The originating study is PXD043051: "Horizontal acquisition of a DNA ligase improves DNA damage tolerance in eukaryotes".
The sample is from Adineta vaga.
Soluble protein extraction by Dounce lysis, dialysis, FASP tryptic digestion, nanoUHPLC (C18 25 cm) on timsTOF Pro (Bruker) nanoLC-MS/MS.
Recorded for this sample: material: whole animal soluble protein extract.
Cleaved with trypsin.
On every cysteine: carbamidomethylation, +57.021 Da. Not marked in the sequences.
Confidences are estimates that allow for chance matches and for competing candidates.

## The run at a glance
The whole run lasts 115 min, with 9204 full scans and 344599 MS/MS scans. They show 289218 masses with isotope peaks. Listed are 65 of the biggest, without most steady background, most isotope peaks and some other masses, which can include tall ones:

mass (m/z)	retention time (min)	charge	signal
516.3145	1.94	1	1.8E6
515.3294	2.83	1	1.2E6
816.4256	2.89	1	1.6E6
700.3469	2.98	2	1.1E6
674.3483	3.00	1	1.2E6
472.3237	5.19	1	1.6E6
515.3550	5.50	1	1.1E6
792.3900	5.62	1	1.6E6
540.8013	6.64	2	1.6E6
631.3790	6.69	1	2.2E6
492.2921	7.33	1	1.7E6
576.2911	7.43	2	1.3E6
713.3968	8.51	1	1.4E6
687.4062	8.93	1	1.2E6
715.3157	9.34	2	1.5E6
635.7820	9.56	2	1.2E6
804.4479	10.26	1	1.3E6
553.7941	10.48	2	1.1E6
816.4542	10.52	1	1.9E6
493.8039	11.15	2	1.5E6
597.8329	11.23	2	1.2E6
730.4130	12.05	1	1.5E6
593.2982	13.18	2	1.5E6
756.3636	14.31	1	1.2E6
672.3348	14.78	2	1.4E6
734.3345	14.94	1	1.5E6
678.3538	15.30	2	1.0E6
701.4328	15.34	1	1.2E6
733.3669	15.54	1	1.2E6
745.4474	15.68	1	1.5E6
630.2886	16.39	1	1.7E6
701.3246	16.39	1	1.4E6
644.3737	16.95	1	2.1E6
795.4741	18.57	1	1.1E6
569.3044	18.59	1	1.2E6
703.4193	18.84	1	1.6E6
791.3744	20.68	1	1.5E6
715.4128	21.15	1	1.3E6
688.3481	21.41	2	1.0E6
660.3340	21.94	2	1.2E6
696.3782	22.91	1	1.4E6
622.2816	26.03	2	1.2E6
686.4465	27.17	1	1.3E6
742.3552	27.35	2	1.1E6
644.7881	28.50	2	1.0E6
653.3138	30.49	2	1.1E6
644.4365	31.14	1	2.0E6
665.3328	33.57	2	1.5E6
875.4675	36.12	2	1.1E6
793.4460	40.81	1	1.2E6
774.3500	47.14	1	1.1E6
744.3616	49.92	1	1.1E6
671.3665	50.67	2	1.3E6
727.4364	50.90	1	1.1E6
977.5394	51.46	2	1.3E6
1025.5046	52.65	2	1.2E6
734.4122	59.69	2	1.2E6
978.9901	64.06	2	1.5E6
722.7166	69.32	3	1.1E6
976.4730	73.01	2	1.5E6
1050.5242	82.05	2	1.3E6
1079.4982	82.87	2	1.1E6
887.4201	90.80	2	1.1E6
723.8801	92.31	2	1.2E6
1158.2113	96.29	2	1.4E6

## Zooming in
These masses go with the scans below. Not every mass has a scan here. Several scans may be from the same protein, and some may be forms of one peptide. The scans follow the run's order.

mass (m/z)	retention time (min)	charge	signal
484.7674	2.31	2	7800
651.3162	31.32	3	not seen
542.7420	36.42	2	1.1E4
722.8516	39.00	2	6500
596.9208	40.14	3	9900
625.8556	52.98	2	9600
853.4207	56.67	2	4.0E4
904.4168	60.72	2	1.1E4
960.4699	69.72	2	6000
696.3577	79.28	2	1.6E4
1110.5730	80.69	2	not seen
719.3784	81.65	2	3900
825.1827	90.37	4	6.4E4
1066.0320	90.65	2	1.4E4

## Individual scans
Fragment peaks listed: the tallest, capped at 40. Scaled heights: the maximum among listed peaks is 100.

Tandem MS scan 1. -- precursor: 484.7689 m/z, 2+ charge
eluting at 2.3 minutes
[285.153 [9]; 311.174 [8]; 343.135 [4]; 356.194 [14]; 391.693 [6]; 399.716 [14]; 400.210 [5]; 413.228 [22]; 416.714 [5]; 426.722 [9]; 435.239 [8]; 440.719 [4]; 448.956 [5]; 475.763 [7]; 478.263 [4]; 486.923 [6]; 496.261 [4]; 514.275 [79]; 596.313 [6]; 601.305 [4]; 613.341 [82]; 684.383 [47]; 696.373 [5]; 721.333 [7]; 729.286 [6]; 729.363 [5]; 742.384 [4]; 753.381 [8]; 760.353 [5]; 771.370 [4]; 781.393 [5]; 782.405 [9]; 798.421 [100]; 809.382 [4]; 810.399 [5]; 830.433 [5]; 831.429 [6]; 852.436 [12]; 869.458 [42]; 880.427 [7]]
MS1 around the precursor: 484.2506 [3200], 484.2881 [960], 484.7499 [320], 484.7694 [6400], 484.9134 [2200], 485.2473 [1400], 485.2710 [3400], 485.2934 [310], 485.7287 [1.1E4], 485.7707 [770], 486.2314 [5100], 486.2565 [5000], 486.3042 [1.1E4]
Proposed peptides:
1. VANAVTHTR: high
Protein: SEC7 domain-containing protein (BJG266_LOCUS30878, A0A815XNH0, Adineta steineri)
Fragment annotation: 798.421 y7, 613.341 y5, 514.275 y4, 684.383 y6, 869.458 y8, 413.228 y3, 399.716 y7(2+), 356.194 b4, 852.436 y8-NH3, 285.153 b3, 426.722 y8-NH3(2+), 435.239 y8(2+), 475.763 precursor-H2O(2+), 596.313 y5-NH3, 781.393 y7-NH3, 496.261 y4-H2O

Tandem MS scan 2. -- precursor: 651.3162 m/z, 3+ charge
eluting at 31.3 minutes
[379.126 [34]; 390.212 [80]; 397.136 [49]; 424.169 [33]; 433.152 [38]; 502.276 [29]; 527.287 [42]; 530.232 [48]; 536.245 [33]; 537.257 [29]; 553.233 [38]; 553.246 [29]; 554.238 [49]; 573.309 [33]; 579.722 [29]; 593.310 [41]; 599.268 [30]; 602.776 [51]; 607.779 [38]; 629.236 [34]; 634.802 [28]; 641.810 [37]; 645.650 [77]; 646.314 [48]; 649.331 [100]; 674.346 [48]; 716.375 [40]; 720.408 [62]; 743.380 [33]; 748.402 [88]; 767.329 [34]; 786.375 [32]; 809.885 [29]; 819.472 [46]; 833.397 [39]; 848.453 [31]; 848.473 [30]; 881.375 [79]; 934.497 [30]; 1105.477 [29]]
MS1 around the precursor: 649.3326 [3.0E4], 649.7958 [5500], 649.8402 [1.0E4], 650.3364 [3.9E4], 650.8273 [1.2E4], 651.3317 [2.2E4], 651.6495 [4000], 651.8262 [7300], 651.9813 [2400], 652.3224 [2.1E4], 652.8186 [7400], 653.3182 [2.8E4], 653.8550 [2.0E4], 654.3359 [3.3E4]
Proposed peptides:
1. RSEYIVVSHNDFESNR: fairly high
Protein: a variant or close relative of SEC7 domain-containing protein (BJG266_LOCUS30878, A0A815XNH0, Adineta steineri)
Fragment annotation: 649.331 b5, 748.402 b6, 881.375 y7, 645.650 precursor-NH3(3+), 720.408 a6, 602.776 y10(2+), 527.287 b9-H2O(2+), 593.310 b10(2+), 553.233 y9(2+), 641.810 b11-H2O(2+), 767.329 y6, 536.245 b4, 934.497 b8, 1105.477 y9

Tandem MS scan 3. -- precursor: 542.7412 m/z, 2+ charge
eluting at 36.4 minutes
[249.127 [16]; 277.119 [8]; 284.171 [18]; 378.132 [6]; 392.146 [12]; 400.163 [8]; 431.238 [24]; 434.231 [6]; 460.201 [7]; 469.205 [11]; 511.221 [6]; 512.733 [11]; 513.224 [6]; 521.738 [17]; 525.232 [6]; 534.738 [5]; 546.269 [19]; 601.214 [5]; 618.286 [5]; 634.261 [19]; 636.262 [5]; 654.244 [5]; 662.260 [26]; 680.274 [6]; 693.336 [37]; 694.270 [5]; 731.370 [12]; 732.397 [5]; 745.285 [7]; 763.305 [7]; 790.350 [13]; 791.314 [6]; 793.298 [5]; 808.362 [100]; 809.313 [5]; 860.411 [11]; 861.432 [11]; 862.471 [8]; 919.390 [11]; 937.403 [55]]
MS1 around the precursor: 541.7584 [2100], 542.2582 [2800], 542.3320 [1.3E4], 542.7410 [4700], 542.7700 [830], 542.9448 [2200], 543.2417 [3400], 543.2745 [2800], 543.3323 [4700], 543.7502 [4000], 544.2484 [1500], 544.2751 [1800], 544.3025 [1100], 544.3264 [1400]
Proposed peptides:
1. FEDFDFHK: high
Protein: Phosphatidylinositol-3-phosphatase SAC1 (EDS130_LOCUS456, A0A813MMM5, Adineta ricciae)
Fragment annotation: 808.362 y6, 937.403 y7, 693.336 y5, 431.238 y3, 546.269 y4, 284.171 y2, 249.127 a2, 790.350 y6-H2O, 392.146 b3, 919.390 y7-H2O, 469.205 y7(2+), 277.119 b2, 400.163 int. DFH, 460.201 y7-H2O(2+), 378.132 int. DFD, 654.244 b5

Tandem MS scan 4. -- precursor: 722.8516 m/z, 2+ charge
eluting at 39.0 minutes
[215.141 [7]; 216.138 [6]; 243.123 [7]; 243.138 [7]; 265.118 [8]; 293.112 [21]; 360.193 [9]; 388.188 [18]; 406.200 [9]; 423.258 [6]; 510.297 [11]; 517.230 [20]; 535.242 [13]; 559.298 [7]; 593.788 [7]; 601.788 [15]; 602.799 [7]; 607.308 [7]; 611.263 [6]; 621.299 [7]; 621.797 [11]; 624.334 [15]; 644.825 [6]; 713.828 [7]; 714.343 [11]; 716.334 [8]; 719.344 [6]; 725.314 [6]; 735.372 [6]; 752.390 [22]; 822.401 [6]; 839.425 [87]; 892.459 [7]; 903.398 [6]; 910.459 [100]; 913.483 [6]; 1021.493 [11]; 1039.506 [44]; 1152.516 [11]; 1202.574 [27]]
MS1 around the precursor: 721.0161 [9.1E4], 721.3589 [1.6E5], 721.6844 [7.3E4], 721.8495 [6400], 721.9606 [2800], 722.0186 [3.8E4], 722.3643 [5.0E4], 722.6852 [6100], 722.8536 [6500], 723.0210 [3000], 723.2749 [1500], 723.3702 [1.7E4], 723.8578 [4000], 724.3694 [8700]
Proposed peptides:
1. ELYEASQNSYLK: high
Protein: Phosphatidylinositol-3-phosphatase SAC1 (EDS130_LOCUS456, A0A813MMM5, Adineta ricciae)
Fragment annotation: 910.459 y8, 839.425 y7, 1039.506 y9, 1202.574 y10, 752.390 y6, 293.112 int. YE, 517.230 b4-H2O, 388.188 b3-H2O, 624.334 y5, 601.788 y10(2+), 535.242 b4, 1021.493 y9-H2O, 714.343 precursor-NH3(2+), 510.297 y4, 406.200 b3, 265.118 int. YE-CO, 892.459 y8-H2O, 215.141 a2, 607.308 y5-NH3, 243.138 b2, 822.401 y7-NH3, 423.258 y3, 735.372 y6-NH3

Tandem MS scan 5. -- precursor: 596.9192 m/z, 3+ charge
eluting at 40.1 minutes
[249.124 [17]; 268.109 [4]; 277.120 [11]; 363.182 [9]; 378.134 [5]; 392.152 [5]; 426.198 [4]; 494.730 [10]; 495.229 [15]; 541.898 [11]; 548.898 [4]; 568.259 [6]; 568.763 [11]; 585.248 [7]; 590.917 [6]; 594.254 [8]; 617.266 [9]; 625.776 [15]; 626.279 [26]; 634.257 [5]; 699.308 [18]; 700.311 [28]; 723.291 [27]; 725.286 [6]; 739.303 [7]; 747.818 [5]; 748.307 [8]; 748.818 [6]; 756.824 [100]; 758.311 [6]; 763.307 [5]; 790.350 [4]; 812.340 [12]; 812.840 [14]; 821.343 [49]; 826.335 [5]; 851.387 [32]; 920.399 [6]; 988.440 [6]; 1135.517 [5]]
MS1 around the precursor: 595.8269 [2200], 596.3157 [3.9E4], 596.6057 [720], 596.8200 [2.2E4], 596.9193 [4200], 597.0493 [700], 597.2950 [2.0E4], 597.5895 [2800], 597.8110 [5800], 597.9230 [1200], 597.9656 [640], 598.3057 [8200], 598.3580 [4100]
Relative to scan 3, this peptide measures about 704.27 Da heavier. Recurring here: that scan's b2 and b3. Moved by the same mass, divided by the ion's charge: that scan's y2 to 988.440 (y8 here), y3 to 1135.517 (y9 here), y7(2+) to 821.343 (y13(2+) here).
Proposed peptides:
1. FEDFDFHKECAGMR: high
Protein: Phosphatidylinositol-3-phosphatase SAC1 (EDS130_LOCUS456, A0A813MMM5, Adineta ricciae)
Fragment annotation: 756.824 y12(2+), 821.343 y13(2+), 851.387 y7, 723.291 y6, 699.308 y11(2+), 249.124 a2, 625.776 y10(2+), 812.840 y13-NH3(2+), 812.340 y13-H2O(2+), 277.120 b2, 494.730 y8(2+), 363.182 y3, 617.266 y10-NH3(2+), 748.307 y12-NH3(2+), 594.254 y5, 568.259 y9(2+), 590.917 precursor-H2O(3+), 988.440 y8, 747.818 y12-H2O(2+), 392.152 b3, 1135.517 y9, 378.134 int. DFD, 426.198 y7(2+)

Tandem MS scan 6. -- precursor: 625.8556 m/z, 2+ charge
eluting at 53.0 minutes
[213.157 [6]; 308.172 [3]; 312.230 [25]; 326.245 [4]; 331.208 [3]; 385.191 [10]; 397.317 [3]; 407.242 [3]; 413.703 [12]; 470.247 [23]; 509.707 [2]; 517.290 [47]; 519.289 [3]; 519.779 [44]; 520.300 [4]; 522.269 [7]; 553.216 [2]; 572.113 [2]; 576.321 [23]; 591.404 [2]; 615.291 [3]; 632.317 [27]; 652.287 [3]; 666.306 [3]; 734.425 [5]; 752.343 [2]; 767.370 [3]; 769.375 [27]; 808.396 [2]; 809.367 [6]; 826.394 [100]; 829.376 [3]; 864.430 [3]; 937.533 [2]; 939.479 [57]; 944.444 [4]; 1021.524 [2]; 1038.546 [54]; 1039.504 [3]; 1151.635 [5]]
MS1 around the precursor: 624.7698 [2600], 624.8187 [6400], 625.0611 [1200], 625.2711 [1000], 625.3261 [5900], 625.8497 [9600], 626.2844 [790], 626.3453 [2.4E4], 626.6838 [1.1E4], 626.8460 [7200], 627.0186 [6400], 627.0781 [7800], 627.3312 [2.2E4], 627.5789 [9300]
Proposed peptides:
1. VIVLGHDWGVR: high
Protein: a variant or close relative of SEC7 domain-containing protein (BJG266_LOCUS30878, A0A815XNH0, Adineta steineri)
Fragment annotation: 826.394 y7, 939.479 y8, 1038.546 y9, 517.290 y4, 519.779 y9(2+), 769.375 y6, 632.317 y5, 312.230 b3, 470.247 y8(2+), 576.321 y10(2+), 413.703 y7(2+), 385.191 y6(2+), 809.367 y7-NH3, 213.157 b2, 1151.635 y10, 734.425 b7, 326.245 int. IVL, 331.208 y3, 407.242 int. VLGH, 615.291 y5-NH3, 308.172 int. LGH, 808.396 y7-H2O, 1021.524 y9-NH3, 752.343 y6-NH3

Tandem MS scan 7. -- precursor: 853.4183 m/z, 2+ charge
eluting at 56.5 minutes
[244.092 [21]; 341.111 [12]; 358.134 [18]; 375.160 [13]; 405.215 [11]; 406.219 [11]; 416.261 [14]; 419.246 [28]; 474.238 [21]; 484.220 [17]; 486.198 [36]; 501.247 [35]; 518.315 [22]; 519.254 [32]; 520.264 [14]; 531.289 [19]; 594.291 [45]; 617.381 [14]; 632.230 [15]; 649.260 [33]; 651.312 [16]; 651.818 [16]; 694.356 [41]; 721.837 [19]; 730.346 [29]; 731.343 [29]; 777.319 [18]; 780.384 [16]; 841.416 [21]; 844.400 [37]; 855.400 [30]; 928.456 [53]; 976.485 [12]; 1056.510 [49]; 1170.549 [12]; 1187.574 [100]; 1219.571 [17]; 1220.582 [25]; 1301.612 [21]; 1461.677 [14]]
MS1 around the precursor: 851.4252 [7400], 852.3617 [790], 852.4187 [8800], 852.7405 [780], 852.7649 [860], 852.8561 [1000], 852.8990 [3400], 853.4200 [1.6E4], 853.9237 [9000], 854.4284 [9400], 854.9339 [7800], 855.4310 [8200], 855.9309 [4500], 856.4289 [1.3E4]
Proposed peptides:
1. FVGTNPNDDEVVLMR: fairly high
Protein: SEC7 domain-containing protein (BJG266_LOCUS30878, A0A815XNH0, Adineta steineri)
Fragment annotation: 1187.574 y10, 594.291 y10(2+), 844.400 precursor-H2O(2+), 501.247 b5-H2O, 519.254 b5, 730.346 b7, 419.246 y3, 518.315 y4, 1301.612 y11, 721.837 y13-NH3(2+), 651.818 y11(2+) M+1, 651.312 y11(2+), 617.381 y5, 976.485 y8, 1170.549 y10-NH3, 405.215 b4

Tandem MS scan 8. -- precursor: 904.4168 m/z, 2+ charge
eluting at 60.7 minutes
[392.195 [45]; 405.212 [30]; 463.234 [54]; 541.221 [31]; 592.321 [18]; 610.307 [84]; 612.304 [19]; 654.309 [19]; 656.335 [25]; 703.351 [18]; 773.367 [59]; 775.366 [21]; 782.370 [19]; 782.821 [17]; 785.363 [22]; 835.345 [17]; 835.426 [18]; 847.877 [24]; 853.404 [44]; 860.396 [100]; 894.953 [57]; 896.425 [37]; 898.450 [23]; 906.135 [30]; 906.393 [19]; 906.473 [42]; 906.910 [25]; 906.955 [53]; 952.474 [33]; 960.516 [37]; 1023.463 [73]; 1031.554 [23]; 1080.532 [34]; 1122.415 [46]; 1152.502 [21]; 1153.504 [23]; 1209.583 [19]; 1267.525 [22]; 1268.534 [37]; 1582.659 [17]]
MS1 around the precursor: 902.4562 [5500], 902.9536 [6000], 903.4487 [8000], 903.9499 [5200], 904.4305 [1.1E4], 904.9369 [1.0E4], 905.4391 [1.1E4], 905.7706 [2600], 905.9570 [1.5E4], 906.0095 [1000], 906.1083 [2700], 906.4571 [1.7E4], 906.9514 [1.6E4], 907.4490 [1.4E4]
Proposed peptides: no reliable match

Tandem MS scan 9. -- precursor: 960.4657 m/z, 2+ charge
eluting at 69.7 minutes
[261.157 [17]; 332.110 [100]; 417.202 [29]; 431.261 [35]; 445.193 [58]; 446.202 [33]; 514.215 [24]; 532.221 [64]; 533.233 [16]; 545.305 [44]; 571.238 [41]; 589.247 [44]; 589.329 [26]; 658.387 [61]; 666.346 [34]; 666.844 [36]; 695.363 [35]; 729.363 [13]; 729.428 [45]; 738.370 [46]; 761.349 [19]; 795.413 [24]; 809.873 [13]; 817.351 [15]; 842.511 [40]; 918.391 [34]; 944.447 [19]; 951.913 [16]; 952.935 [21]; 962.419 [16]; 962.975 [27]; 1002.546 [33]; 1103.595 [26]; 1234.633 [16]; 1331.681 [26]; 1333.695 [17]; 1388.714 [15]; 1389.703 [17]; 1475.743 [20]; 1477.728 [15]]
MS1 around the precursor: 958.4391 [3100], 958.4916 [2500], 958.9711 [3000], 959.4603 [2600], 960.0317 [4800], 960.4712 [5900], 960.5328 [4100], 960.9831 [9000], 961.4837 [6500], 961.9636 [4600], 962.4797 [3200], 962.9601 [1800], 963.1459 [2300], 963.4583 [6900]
Proposed peptides:
1. SDEISGPMTCLALNAVNK: high
Protein: SEC7 domain-containing protein (BJG266_LOCUS30878, A0A815XNH0, Adineta steineri)
Fragment annotation: 332.110 b3, 532.221 b5, 658.387 y6, 445.193 b4, 738.370 y14(2+), 729.428 y7, 589.247 b6, 545.305 y5, 571.238 b6-H2O, 842.511 y8, 666.844 y12(2+) M+1, 431.261 y4, 918.391 b9, 666.346 y12(2+), 1002.546 y9, 417.202 a4, 1331.681 y12, 1103.595 y10, 514.215 b5-H2O, 1475.743 y14, 261.157 y2, 1234.633 y11, 817.351 b8, 1388.714 y13, 729.363 y14-H2O(2+)

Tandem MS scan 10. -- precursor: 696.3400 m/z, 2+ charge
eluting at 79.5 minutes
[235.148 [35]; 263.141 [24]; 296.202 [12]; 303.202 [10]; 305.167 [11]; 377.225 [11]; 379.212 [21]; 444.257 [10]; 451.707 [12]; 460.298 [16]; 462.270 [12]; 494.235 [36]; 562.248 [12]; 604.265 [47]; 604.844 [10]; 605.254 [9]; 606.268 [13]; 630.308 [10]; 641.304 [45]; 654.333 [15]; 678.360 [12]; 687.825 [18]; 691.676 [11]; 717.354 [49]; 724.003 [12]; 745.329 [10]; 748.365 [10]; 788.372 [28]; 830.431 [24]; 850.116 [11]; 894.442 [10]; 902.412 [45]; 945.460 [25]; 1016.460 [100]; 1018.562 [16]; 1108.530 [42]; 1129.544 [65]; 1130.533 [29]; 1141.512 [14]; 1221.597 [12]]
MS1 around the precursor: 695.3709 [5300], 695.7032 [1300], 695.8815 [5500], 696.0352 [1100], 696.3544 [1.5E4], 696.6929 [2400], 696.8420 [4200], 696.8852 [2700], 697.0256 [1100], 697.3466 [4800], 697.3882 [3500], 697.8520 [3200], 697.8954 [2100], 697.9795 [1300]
Proposed peptides:
1. YVLNNFFDGFR: high
Protein: Phosphatidylinositol-3-phosphatase SAC1 (EDS130_LOCUS456, A0A813MMM5, Adineta ricciae)
Fragment annotation: 1016.460 y8, 1129.544 y9, 641.304 y5, 902.412 y7, 494.235 y4, 235.148 a2, 788.372 y6, 263.141 b2, 379.212 y3, 687.825 precursor-NH3(2+), 451.707 y7(2+)

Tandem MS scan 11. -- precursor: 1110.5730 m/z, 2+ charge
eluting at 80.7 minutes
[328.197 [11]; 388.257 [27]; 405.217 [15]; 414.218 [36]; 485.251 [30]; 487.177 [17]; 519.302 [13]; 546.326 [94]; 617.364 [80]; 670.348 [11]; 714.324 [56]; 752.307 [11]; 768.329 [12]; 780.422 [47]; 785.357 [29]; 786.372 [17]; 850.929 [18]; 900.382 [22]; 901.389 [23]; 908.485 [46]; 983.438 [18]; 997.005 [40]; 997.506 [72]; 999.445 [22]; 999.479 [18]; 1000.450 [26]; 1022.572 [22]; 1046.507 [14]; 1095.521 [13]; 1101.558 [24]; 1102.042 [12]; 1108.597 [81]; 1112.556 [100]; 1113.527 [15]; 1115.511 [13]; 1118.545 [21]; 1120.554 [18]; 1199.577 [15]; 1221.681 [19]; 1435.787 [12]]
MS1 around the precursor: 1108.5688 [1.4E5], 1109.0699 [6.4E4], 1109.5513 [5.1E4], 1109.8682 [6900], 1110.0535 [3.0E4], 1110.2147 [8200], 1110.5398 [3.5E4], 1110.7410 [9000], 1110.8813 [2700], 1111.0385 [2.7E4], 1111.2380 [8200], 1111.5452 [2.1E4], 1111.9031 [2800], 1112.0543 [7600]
Proposed peptides:
1. NIWADNADVISLQYAGTGALK: high
Protein: Phosphatidylinositol-3-phosphatase SAC1 (EDS130_LOCUS456, A0A813MMM5, Adineta ricciae)
Fragment annotation: 1112.556 b10, 546.326 y6, 1108.597 y11, 617.364 y7, 997.506 y19(2+) M+1, 714.324 b6, 780.422 y8, 908.485 y9, 997.005 y19(2+), 414.218 b3, 485.251 b4, 785.357 b7, 388.257 y4, 1000.450 b9 M+1, 1101.558 precursor-H2O(2+), 901.389 b8 M+1, 999.445 b9, 900.382 b8, 1221.681 y12, 1199.577 b11, 405.217 int. LQY, 1095.521 b10-NH3, 768.329 b7-NH3, 1435.787 y14, 1102.042 precursor-NH3(2+)

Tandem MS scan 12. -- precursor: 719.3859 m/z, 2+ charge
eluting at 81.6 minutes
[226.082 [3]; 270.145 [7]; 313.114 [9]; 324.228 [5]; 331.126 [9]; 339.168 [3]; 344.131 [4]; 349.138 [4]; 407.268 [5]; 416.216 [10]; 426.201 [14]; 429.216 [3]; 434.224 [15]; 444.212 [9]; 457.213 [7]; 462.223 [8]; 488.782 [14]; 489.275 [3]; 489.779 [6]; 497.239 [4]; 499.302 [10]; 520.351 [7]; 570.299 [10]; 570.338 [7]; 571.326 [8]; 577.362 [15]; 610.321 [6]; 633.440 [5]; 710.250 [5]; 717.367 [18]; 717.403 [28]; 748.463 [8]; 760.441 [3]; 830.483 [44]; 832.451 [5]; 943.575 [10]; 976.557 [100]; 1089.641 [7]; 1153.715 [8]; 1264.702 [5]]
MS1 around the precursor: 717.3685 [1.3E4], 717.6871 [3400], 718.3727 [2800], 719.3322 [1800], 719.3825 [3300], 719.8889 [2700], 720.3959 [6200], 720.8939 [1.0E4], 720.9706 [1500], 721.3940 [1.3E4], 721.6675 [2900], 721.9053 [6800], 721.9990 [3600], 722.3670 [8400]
Proposed peptides: not identified

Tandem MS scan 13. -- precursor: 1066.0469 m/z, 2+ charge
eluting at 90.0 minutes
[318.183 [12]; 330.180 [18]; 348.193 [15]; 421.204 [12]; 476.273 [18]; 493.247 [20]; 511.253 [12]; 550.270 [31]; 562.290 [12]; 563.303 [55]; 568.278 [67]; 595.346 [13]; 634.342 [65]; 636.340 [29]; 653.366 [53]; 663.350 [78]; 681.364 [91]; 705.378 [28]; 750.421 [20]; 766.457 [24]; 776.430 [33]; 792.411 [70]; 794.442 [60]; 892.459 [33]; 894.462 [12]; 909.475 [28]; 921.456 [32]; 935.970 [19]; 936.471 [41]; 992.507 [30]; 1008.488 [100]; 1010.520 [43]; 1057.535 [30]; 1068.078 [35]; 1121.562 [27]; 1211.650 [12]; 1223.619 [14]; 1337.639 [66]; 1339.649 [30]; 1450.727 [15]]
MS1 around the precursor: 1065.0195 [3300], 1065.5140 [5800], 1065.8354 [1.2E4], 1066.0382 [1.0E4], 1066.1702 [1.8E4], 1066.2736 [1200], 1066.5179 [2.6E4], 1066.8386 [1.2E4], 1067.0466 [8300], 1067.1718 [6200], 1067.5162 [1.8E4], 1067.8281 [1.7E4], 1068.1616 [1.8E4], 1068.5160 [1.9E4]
Proposed peptides:
1. FLSYGLIDTLSESAASTIDK: high
Protein: a variant or close relative of SEC7 domain-containing protein (BJG266_LOCUS30878, A0A815XNH0, Adineta steineri)
Fragment annotation: 1008.488 y10, 681.364 b6, 663.350 b6-H2O, 792.411 y8, 568.278 b5, 1337.639 y13, 634.342 y6, 794.442 b7, 563.303 y5, 653.366 a6, 1010.520 b9, 936.471 y18(2+) M+1, 776.430 b7-H2O, 892.459 y17(2+), 921.456 y9, 550.270 b5-H2O, 992.507 y19(2+), 1057.535 precursor-NH3(2+), 909.475 b8, 705.378 y7, 1121.562 y11, 493.247 b4-H2O, 935.970 y18(2+), 330.180 b3-H2O, 476.273 y4, 1450.727 y14, 348.193 b3, 511.253 b4

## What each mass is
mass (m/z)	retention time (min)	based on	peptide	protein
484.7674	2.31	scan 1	VANAVTHTR	SEC7 domain-containing protein (A0A815XNH0)
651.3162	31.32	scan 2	RSEYIVVSHNDFESNR	a variant or close relative of SEC7 domain-containing protein (A0A815XNH0)
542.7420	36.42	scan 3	FEDFDFHK	Phosphatidylinositol-3-phosphatase SAC1 (A0A813MMM5)
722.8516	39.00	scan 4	ELYEASQNSYLK	Phosphatidylinositol-3-phosphatase SAC1 (A0A813MMM5)
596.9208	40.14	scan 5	FEDFDFHKECAGMR	Phosphatidylinositol-3-phosphatase SAC1 (A0A813MMM5)
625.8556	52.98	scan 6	VIVLGHDWGVR	a variant or close relative of SEC7 domain-containing protein (A0A815XNH0)
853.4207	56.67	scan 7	FVGTNPNDDEVVLMR	SEC7 domain-containing protein (A0A815XNH0)
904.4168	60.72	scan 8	unknown	-
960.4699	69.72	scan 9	SDEISGPMTCLALNAVNK	SEC7 domain-containing protein (A0A815XNH0)
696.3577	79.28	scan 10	YVLNNFFDGFR	Phosphatidylinositol-3-phosphatase SAC1 (A0A813MMM5)
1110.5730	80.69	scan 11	NIWADNADVISLQYAGTGALK	Phosphatidylinositol-3-phosphatase SAC1 (A0A813MMM5)
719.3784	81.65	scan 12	unknown	-
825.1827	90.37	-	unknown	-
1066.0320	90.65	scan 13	FLSYGLIDTLSESAASTIDK	a variant or close relative of SEC7 domain-containing protein (A0A815XNH0)

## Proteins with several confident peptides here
- Scans 1, 2, 6, 7, 9 and 13: 6 peptides of SEC7 domain-containing protein (BJG266_LOCUS30878, A0A815XNH0, Adineta steineri) or of its close relatives.
- Scans 3, 4, 5, 10 and 11: 5 peptides of Phosphatidylinositol-3-phosphatase SAC1 (EDS130_LOCUS456, A0A813MMM5, Adineta ricciae). These scans cover residues 373-398, 486-506 and 531-541 of its 1003 residues.